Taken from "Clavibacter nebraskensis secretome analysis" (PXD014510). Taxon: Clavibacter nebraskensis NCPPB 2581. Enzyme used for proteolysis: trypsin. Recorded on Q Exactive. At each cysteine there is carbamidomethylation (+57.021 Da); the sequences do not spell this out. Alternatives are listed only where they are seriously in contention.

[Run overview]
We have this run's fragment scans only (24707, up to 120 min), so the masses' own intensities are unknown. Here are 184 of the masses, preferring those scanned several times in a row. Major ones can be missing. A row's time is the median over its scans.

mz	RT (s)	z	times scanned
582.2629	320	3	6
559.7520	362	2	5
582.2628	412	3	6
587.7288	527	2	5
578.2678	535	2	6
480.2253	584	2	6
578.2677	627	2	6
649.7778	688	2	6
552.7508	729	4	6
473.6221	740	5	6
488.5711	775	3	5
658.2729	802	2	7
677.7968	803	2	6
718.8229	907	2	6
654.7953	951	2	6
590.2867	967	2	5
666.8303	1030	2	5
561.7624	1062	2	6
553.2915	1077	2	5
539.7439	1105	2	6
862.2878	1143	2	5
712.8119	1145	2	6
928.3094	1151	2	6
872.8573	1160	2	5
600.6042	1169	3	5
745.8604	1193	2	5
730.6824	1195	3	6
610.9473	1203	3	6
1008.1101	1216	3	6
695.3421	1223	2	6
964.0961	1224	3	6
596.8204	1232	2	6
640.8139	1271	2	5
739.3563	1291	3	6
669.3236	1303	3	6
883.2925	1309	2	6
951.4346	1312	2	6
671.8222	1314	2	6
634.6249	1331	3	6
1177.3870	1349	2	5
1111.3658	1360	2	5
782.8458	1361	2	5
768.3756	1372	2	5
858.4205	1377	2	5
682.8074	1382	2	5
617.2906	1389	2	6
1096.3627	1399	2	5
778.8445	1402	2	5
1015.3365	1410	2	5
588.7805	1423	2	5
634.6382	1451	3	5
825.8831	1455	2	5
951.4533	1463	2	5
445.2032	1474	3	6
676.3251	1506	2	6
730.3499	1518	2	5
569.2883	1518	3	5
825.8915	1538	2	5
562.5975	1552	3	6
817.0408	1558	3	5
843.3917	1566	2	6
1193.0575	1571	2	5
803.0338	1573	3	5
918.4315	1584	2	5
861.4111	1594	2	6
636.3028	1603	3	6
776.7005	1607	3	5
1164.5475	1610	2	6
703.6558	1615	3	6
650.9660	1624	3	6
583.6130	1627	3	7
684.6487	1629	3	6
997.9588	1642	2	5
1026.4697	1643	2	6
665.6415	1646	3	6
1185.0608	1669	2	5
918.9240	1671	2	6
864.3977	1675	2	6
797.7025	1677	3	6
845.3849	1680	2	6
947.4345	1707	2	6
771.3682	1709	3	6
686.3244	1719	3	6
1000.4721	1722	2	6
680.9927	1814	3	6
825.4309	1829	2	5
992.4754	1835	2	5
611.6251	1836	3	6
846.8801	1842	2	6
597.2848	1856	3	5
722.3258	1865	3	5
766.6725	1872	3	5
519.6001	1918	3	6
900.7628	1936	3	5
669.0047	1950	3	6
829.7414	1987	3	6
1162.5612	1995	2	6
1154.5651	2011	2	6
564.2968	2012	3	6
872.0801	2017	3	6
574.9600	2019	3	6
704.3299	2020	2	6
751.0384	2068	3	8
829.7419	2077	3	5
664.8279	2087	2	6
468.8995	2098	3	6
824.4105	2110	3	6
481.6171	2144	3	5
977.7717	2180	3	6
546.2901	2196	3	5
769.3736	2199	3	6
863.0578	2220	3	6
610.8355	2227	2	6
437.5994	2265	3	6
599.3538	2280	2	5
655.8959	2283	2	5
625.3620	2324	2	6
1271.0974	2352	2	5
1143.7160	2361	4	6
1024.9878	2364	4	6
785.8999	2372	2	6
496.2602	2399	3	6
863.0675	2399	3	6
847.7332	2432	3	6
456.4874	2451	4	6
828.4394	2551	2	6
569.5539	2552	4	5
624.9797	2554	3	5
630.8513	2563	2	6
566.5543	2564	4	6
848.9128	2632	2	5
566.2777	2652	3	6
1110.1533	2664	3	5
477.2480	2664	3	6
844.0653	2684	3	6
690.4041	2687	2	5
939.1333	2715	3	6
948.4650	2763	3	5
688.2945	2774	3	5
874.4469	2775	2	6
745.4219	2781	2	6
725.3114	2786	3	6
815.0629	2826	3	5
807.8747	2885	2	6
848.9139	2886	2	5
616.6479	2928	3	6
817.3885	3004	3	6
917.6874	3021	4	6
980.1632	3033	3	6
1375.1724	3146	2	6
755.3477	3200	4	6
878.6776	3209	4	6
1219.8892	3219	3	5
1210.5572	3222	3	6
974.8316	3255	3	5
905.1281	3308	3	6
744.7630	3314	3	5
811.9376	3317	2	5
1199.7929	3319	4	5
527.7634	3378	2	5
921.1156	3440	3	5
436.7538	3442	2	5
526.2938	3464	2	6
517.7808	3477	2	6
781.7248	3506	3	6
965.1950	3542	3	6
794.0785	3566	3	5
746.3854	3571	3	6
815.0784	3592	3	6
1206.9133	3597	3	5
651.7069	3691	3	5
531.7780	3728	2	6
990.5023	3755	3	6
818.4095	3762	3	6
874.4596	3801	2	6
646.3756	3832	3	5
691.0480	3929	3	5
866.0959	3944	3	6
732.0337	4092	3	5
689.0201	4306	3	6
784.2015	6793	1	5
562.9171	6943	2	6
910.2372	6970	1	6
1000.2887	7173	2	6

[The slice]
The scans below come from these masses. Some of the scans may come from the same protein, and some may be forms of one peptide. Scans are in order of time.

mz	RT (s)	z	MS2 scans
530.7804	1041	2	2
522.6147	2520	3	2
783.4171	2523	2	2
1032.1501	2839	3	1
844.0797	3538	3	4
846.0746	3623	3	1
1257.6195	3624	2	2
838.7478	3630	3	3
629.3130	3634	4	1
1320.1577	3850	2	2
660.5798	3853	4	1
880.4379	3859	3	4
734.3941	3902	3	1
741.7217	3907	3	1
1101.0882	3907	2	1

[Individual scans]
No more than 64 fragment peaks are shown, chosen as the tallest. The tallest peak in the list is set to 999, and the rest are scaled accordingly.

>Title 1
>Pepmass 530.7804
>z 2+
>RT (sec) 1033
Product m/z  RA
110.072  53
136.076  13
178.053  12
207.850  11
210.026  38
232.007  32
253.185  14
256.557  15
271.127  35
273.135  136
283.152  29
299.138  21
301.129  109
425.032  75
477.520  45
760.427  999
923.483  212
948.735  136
Labelled peaks: 760.427 (y8), 923.483 (y9), 301.129 (b2), 273.135 (a2), 110.072 (imm(H)), 136.076 (imm(Y))
Peptide call: HYATGGVVTR
Estimated confidence: tentative

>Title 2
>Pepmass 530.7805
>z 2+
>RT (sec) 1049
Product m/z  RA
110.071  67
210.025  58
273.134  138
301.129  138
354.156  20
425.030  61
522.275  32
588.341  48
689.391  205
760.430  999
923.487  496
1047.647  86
Labelled peaks: 588.341 (y6), 689.391 (y7), 760.430 (y8), 923.487 (y9), 301.129 (b2), 354.156 (b3-H2O), 273.134 (a2), 522.275 (precursor-NH3++), 110.071 (imm(H))
Peptide call: HYATGGVVTR
Estimated confidence: fairly confident

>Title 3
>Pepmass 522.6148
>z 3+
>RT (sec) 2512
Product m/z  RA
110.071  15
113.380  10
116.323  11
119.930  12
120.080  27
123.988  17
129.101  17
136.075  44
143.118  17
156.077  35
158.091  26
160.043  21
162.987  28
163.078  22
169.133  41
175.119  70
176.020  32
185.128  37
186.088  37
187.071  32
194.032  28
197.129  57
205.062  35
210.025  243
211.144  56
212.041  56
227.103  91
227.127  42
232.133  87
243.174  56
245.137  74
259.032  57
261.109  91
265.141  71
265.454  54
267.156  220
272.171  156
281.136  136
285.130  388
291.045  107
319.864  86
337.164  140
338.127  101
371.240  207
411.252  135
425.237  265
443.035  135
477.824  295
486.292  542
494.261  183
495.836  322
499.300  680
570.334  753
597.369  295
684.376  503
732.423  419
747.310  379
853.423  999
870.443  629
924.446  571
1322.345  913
Labelled peaks: 175.119 (y1), 272.171 (y2), 371.240 (y3), 499.300 (y4), 570.334 (y5), 684.376 (y6), 870.443 (y8), 197.129 (b2), 425.237 (b4), 158.091 (y1-NH3), 853.423 (y8-NH3), 924.446 (y9-NH3), 494.261 (b5-H2O), 169.133 (a2), 185.128 (internal LA), 186.088 (internal AN), 187.071 (internal AD)
Peptide call: PVLDSLADANAQVPR
Estimated confidence: confident

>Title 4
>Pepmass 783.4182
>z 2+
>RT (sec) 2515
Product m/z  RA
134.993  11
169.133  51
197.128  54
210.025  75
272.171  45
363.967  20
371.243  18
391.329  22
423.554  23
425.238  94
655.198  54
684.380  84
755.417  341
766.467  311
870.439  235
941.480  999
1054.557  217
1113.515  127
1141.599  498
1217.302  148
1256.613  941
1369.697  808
The same neutral mass as scan 3, in a different charge state and at about the same time. The peaks in common include scan 3's b2, b4, y2, y3, y6 and y8.
Labelled peaks: 272.171 (y2), 371.243 (y3), 684.380 (y6), 755.417 (y7), 870.439 (y8), 941.480 (y9), 1054.557 (y10), 1141.599 (y11), 1256.613 (y12), 1369.697 (y13), 197.128 (b2), 425.238 (b4), 169.133 (a2)
Peptide call: PVLDSLADANAQVPR
Estimated confidence: confident

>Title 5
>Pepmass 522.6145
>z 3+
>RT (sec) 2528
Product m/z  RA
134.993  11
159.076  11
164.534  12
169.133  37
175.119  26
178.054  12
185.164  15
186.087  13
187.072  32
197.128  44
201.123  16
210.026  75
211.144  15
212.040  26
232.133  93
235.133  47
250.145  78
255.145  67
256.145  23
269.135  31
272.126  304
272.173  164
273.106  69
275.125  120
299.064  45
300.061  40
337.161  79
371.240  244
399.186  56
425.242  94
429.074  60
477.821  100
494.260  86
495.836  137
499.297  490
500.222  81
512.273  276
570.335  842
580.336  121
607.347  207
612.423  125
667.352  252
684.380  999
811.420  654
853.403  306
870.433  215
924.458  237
The same neutral mass as scan 4, at another charge and at about the same time. Shared peaks include that scan's b2, b4, y2, y3, y6 and y8.
Labelled peaks: 175.119 (y1), 272.173 (y2), 371.240 (y3), 499.297 (y4), 570.335 (y5), 684.380 (y6), 870.433 (y8), 197.128 (b2), 425.242 (b4), 512.273 (b5), 811.420 (b8), 255.145 (y2-NH3), 667.352 (y6-NH3), 924.458 (y9-NH3), 494.260 (b5-H2O), 607.347 (b6-H2O), 169.133 (a2), 159.076 (internal AD-CO), 186.087 (internal AN), 187.072 (internal AD), 201.123 (internal SL)
Peptide call: PVLDSLADANAQVPR
Estimated confidence: confident

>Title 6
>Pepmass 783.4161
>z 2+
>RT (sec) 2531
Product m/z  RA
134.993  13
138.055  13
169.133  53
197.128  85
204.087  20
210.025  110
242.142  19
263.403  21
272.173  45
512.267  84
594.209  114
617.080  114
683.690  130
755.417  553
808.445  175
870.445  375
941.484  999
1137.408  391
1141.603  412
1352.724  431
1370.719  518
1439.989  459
Same neutral mass as scan 5, in a different charge state and at about the same time. Shared peaks include that scan's b2, b5, y2 and y8.
Labelled peaks: 272.173 (y2), 755.417 (y7), 870.445 (y8), 941.484 (y9), 1141.603 (y11), 197.128 (b2), 512.267 (b5), 169.133 (a2)
Peptide call: PVLDSLADANAQVPR
Estimated confidence: confident

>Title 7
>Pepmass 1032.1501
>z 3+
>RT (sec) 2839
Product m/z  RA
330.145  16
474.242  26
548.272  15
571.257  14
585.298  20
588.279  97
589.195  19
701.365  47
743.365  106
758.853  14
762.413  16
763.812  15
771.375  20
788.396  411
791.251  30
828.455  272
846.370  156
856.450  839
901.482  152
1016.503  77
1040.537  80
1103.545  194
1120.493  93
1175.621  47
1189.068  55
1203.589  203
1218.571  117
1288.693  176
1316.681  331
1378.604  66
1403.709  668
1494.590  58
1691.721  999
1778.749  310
Labelled peaks: 474.242 (y5), 588.279 (y6), 701.365 (y7), 788.396 (y8), 901.482 (y9), 1016.503 (y10), 1103.545 (y11), 1218.571 (y12), 1378.604 (y13), 1691.721 (y16), 846.370 (y16++), 1778.749 (y17), 585.298 (b5), 743.365 (b7), 856.450 (b8), 1040.537 (b10), 1203.589 (b11), 1316.681 (b12), 1403.709 (b13), 571.257 (y6-NH3), 771.375 (y8-NH3), 828.455 (a8), 1288.693 (a12), 548.272 (internal PSYLS)
Peptide call: DRLAETGIPSYLSPTDCDSDISINGGGQR
Estimated confidence: confident

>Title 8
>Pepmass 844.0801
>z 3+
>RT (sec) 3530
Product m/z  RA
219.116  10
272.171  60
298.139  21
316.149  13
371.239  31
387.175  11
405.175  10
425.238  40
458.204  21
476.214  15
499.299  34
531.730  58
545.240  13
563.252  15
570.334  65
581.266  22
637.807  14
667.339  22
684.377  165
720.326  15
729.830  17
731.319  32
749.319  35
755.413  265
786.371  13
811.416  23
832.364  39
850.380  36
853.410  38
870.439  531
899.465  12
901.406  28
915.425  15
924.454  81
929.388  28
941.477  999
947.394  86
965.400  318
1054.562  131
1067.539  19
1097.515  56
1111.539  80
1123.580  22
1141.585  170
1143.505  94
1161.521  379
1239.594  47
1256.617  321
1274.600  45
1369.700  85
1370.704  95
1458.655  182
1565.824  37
Relative to scan 3, this peptide measures about 964.40 Da heavier. Recurring here: scan 3's y2, y3, y4, y5, y6 and y8. Shifted by that mass: scan 3's b2 to 1161.521 (b11 here).
Labelled peaks: 272.171 (y2), 371.239 (y3), 499.299 (y4), 570.334 (y5), 684.377 (y6), 755.413 (y7), 870.439 (y8), 941.477 (y9), 1054.562 (y10), 1141.585 (y11), 1256.617 (y12), 1369.700 (y13), 1565.824 (y15), 405.175 (b4), 476.214 (b5), 563.252 (b6), 749.319 (b7), 850.380 (b8), 965.400 (b9), 1161.521 (b11), 1274.600 (b12), 853.410 (y8-NH3), 924.454 (y9-NH3), 1123.580 (y11-H2O), 1239.594 (y12-NH3), 458.204 (b5-H2O), 545.240 (b6-H2O), 731.319 (b7-H2O), 786.371 (b8-CH4SO), 832.364 (b8-H2O), 901.406 (b9-CH4SO), 947.394 (b9-H2O), 1097.515 (b11-CH4SO), 1143.505 (b11-H2O), 1458.655 (b14-H2O), 219.116 (a2), 298.139 (internal LDS-H2O), 316.149 (internal LDS), 425.238 (internal DPVL), 1370.704 (y13 iso1)
Peptide call: M[+15.9949]VGTASWTDPVLDSLADANAQVPR
Estimated confidence: confident

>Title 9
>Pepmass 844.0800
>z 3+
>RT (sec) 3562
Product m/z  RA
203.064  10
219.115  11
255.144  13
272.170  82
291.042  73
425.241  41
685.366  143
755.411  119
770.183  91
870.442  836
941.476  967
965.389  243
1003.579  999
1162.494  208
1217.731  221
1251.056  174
The same precursor as scan 8. Recurring here: scan 8's b9, y2, y7, y8 and y9.
Labelled peaks: 272.170 (y2), 755.411 (y7), 870.442 (y8), 941.476 (y9), 965.389 (b9), 255.144 (y2-NH3), 219.115 (a2), 203.064 (internal DS), 425.241 (internal DPVL)
Peptide call: M[+15.9949]VGTASWTDPVLDSLADANAQVPR
Estimated confidence: fairly confident

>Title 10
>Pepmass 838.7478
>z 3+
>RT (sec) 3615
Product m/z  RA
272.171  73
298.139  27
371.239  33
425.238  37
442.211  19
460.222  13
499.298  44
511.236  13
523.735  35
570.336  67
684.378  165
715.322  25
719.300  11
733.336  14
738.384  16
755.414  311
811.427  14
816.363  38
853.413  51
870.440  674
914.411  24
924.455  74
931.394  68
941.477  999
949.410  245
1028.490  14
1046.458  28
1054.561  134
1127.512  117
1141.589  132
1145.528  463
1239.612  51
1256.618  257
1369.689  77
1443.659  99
Relative to scan 9, this peptide measures about 16.00 Da lighter. Recurring here: that scan's y2, y7, y8 and y9. Shifted by that mass: scan 9's b9 to 949.410.
Labelled peaks: 272.171 (y2), 371.239 (y3), 499.298 (y4), 570.336 (y5), 684.378 (y6), 755.414 (y7), 870.440 (y8), 941.477 (y9), 1054.561 (y10), 1141.589 (y11), 1256.618 (y12), 460.222 (b5), 733.336 (b7), 949.410 (b9), 1046.458 (b10), 1145.528 (b11), 738.384 (y7-NH3), 853.413 (y8-NH3), 924.455 (y9-NH3), 442.211 (b5-H2O), 715.322 (b7-H2O), 816.363 (b8-H2O), 931.394 (b9-H2O), 1127.512 (b11-H2O), 425.238 (internal DPVL)
Peptide call: MVGTASWTDPVLDSLADANAQVPR
Estimated confidence: confident

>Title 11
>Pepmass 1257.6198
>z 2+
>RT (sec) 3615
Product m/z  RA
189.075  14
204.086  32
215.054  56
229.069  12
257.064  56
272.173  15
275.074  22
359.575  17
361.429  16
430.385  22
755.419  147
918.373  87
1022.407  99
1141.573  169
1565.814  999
The same neutral mass as scan 10, in a different charge state and at about the same time. Shared peaks include scan 10's y2, y7 and y11.
Labelled peaks: 272.173 (y2), 755.419 (y7), 1141.573 (y11), 1565.814 (y15)
Peptide call: MVGTASWTDPVLDSLADANAQVPR
Estimated confidence: tentative

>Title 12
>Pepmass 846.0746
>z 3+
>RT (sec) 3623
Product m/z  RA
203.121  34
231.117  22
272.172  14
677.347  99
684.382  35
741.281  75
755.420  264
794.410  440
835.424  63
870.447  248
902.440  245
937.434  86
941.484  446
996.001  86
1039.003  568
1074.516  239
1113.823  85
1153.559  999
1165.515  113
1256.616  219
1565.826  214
Labelled peaks: 272.172 (y2), 684.382 (y6), 755.420 (y7), 870.447 (y8), 941.484 (y9), 1256.616 (y12), 1565.826 (y15), 902.440 (y17++), 1039.003 (y19++), 1074.516 (y20++), 1153.559 (y22++), 231.117 (b2), 203.121 (a2)
Peptide call: MVGTASWTDPVLDSLADANAQVPR with a sodium ion in place of a proton (+21.982 Da) (unlocalised)
Estimated confidence: tentative

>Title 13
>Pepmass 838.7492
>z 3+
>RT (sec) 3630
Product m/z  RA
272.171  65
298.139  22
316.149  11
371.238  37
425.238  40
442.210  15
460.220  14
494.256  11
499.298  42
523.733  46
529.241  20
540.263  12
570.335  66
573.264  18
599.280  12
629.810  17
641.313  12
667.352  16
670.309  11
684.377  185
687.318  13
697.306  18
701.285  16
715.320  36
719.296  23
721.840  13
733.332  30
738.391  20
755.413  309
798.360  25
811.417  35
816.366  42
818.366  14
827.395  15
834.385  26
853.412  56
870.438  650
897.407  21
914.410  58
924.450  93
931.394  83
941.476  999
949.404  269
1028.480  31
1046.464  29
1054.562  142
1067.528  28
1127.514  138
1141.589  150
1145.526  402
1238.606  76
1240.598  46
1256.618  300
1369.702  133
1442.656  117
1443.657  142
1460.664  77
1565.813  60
The same precursor as scan 10 and at about the same time. Recurring here: scan 10's y5, y6, y7, y8, y9, y10, y11 and y12.
Labelled peaks: 272.171 (y2), 371.238 (y3), 499.298 (y4), 570.335 (y5), 684.377 (y6), 755.413 (y7), 870.438 (y8), 941.476 (y9), 1054.562 (y10), 1141.589 (y11), 1256.618 (y12), 1369.702 (y13), 1565.813 (y15), 460.220 (b5), 733.332 (b7), 834.385 (b8), 949.404 (b9), 1046.464 (b10), 1145.526 (b11), 1460.664 (b14), 667.352 (y6-NH3), 738.391 (y7-NH3), 853.412 (y8-NH3), 924.450 (y9-NH3), 1238.606 (y12-H2O), 442.210 (b5-H2O), 529.241 (b6-H2O), 715.320 (b7-H2O), 816.366 (b8-H2O), 931.394 (b9-H2O), 1127.514 (b11-H2O), 1240.598 (b12-H2O), 1442.656 (b14-H2O), 298.139 (internal LDS-H2O), 316.149 (internal LDS), 425.238 (internal DPVL), 1443.657 (b14-H2O iso1)
Peptide call: MVGTASWTDPVLDSLADANAQVPR
Estimated confidence: confident

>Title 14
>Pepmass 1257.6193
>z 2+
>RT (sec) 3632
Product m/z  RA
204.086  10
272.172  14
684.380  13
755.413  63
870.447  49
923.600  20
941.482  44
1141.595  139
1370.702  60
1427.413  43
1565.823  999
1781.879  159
The same neutral mass as scan 13, at another charge and at about the same time. Shared peaks include scan 13's y2, y6, y7, y8, y9, y11 and y15.
Labelled peaks: 272.172 (y2), 684.380 (y6), 755.413 (y7), 870.447 (y8), 941.482 (y9), 1141.595 (y11), 1565.823 (y15), 1781.879 (y17)
Peptide call: MVGTASWTDPVLDSLADANAQVPR
Estimated confidence: fairly confident

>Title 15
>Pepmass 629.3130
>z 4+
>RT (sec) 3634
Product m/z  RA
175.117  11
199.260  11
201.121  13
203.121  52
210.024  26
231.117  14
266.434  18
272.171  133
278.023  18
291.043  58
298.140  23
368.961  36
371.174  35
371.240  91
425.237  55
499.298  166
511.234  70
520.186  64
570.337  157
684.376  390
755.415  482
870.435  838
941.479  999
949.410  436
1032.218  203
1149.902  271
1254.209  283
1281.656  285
The same neutral mass as scan 14, in a different charge state and at about the same time. Shared peaks include scan 14's y2, y6, y7, y8 and y9.
Labelled peaks: 175.117 (y1), 272.171 (y2), 371.240 (y3), 499.298 (y4), 570.337 (y5), 684.376 (y6), 755.415 (y7), 870.435 (y8), 941.479 (y9), 231.117 (b2), 949.410 (b9), 371.174 (b4-H2O), 203.121 (a2), 201.121 (internal SL), 425.237 (internal DPVL)
Peptide call: MVGTASWTDPVLDSLADANAQVPR
Estimated confidence: fairly confident

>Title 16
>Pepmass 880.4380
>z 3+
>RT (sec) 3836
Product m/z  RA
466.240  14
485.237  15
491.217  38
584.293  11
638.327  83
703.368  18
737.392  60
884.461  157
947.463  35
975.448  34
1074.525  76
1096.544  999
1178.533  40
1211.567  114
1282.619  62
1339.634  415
Labelled peaks: 466.240 (y4), 638.327 (y6), 737.392 (y7), 884.461 (y8), 1096.544 (y10), 1211.567 (y11), 1282.619 (y12), 1339.634 (y13), 485.237 (b5), 975.448 (b9), 1074.525 (b10), 491.217 (internal PTYE), 703.368 (internal PTYEVL)
Peptide call: LADNAPTYEVLLGADPDFVTASFGR
Estimated confidence: fairly confident

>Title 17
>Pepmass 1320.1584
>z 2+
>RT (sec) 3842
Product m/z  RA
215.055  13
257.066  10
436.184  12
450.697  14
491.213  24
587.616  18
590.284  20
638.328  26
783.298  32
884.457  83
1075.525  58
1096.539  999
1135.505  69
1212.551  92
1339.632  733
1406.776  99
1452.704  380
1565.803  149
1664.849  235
Same neutral mass as scan 16, at another charge and at about the same time. Shared peaks include that scan's y6, y8, y10 and y13.
Labelled peaks: 638.328 (y6), 884.457 (y8), 1096.539 (y10), 1339.632 (y13), 1452.704 (y14), 1565.803 (y15), 1664.849 (y16), 491.213 (internal PTYE), 590.284 (internal PTYEV)
Peptide call: LADNAPTYEVLLGADPDFVTASFGR
Estimated confidence: fairly confident

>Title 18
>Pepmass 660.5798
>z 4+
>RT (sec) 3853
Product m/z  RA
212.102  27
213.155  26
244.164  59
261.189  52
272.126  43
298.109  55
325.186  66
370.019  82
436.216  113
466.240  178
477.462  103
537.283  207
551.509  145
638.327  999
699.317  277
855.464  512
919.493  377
Labelled peaks: 466.240 (y4), 537.283 (y5), 638.327 (y6)
Peptide call: LADNAPTYEVLLGADPDFVTASFGR
Estimated confidence: tentative

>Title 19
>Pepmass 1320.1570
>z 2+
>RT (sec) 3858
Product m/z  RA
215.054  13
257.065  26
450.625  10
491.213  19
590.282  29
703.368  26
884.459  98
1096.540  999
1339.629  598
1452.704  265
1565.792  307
The same precursor as scan 17 and at about the same time. The peaks in common include that scan's y8, y10, y13, y14 and y15.
Labelled peaks: 884.459 (y8), 1096.540 (y10), 1339.629 (y13), 1452.704 (y14), 1565.792 (y15), 491.213 (internal PTYE), 590.282 (internal PTYEV), 703.368 (internal PTYEVL)
Peptide call: LADNAPTYEVLLGADPDFVTASFGR
Estimated confidence: tentative

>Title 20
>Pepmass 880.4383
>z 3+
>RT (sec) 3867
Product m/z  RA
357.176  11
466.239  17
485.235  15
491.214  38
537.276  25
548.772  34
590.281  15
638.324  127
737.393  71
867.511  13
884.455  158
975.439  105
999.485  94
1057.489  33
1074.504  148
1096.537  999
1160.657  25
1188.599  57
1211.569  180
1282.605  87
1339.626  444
The same precursor as scan 16. Recurring here: scan 16's y4, y6, y7, y8, y10, y11, y12 and y13.
Labelled peaks: 466.239 (y4), 537.276 (y5), 638.324 (y6), 737.393 (y7), 884.455 (y8), 999.485 (y9), 1096.537 (y10), 548.772 (y10++), 1211.569 (y11), 1282.605 (y12), 1339.626 (y13), 485.235 (b5), 975.439 (b9), 1074.504 (b10), 1057.489 (b10-NH3), 357.176 (internal LGAD), 491.214 (internal PTYE), 590.281 (internal PTYEV)
Peptide call: LADNAPTYEVLLGADPDFVTASFGR
Estimated confidence: confident

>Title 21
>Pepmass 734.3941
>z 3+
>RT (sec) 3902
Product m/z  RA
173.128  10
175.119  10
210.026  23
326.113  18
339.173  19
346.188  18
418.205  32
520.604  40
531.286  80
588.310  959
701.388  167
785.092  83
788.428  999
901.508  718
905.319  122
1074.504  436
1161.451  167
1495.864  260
Labelled peaks: 175.119 (y1), 418.205 (y3), 531.286 (y4), 588.310 (y5), 701.388 (y6), 788.428 (y7), 901.508 (y8), 1074.504 (b10)
Peptide call: VVSLDQDSTEILLSLGLQDR
Estimated confidence: fairly confident

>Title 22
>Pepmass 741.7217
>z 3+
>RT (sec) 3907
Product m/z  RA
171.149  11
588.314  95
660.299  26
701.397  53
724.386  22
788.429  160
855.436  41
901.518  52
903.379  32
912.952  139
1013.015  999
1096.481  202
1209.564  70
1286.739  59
Labelled peaks: 588.314 (y5), 701.397 (y6), 788.429 (y7), 901.518 (y8), 855.436 (y15++), 912.952 (y16++), 1013.015 (y18++), 1096.481 (b10), 1209.564 (b11), 171.149 (a2)
Peptide call: VVSLDQDSTEILLSLGLQDR with a sodium ion in place of a proton (+21.982 Da); the site is not settled
Estimated confidence: tentative

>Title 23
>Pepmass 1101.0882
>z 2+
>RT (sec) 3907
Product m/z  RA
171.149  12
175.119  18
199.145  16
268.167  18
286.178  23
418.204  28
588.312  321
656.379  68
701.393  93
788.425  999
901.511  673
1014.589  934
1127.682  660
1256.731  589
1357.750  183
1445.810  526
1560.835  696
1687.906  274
Same neutral mass as scan 21, at another charge and at about the same time. Recurring here: that scan's y1, y3, y5, y6, y7 and y8.
Labelled peaks: 175.119 (y1), 418.204 (y3), 588.312 (y5), 701.393 (y6), 788.425 (y7), 901.511 (y8), 1014.589 (y9), 1127.682 (y10), 1256.731 (y11), 1357.750 (y12), 1687.906 (y15), 199.145 (b2), 286.178 (b3), 268.167 (b3-H2O), 171.149 (a2)
Peptide call: VVSLDQDSTEILLSLGLQDR
Estimated confidence: confident

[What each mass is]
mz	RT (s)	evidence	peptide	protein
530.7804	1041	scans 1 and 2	HYATGGVVTR	Fe3+-siderophore ABC transporter,substrate binding protein (A0AAI8ZG53)
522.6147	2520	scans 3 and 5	PVLDSLADANAQVPR	Fe3+-siderophore ABC transporter,substrate binding protein (A0AAI8ZG53)
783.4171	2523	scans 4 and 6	PVLDSLADANAQVPR	Fe3+-siderophore ABC transporter,substrate binding protein (A0AAI8ZG53)
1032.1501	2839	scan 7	DRLAETGIPSYLSPTDCDSDISINGGGQR	Fe3+-siderophore ABC transporter,substrate binding protein (A0AAI8ZG53)
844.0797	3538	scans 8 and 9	M[+15.9949]VGTASWTDPVLDSLADANAQVPR	Fe3+-siderophore ABC transporter,substrate binding protein (A0AAI8ZG53)
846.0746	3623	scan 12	MVGTASWTDPVLDSLADANAQVPR plus a sodium ion in place of a proton (+21.982 Da), site not determined (only a guess)	Fe3+-siderophore ABC transporter,substrate binding protein (A0AAI8ZG53), if the peptide is right
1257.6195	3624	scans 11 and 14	MVGTASWTDPVLDSLADANAQVPR	Fe3+-siderophore ABC transporter,substrate binding protein (A0AAI8ZG53)
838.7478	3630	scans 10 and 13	MVGTASWTDPVLDSLADANAQVPR	Fe3+-siderophore ABC transporter,substrate binding protein (A0AAI8ZG53)
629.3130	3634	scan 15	MVGTASWTDPVLDSLADANAQVPR	Fe3+-siderophore ABC transporter,substrate binding protein (A0AAI8ZG53)
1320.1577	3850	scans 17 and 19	LADNAPTYEVLLGADPDFVTASFGR	Fe3+-siderophore ABC transporter,substrate binding protein (A0AAI8ZG53)
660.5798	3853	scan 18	LADNAPTYEVLLGADPDFVTASFGR (uncertain)	Fe3+-siderophore ABC transporter,substrate binding protein (A0AAI8ZG53), if the peptide is right
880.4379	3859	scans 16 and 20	LADNAPTYEVLLGADPDFVTASFGR	Fe3+-siderophore ABC transporter,substrate binding protein (A0AAI8ZG53)
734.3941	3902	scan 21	VVSLDQDSTEILLSLGLQDR	Fe3+-siderophore ABC transporter,substrate binding protein (A0AAI8ZG53)
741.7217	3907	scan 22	VVSLDQDSTEILLSLGLQDR plus a sodium ion in place of a proton (+21.982 Da), site not determined (only a guess)	Fe3+-siderophore ABC transporter,substrate binding protein (A0AAI8ZG53), if the peptide is right
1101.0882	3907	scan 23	VVSLDQDSTEILLSLGLQDR	Fe3+-siderophore ABC transporter,substrate binding protein (A0AAI8ZG53)

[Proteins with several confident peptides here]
- Scans 2, 3, 4, 5, 6, 7, 8, 9, 10, 13, 14, 15, 16, 17, 20, 21 and 23: 6 peptides of Fe3+-siderophore ABC transporter,substrate binding protein (CMN_00335, A0AAI8ZG53). These scans cover residues 65-172 of its 349 residues. Scans 1, 11, 12, 18, 19 and 22 may belong here too.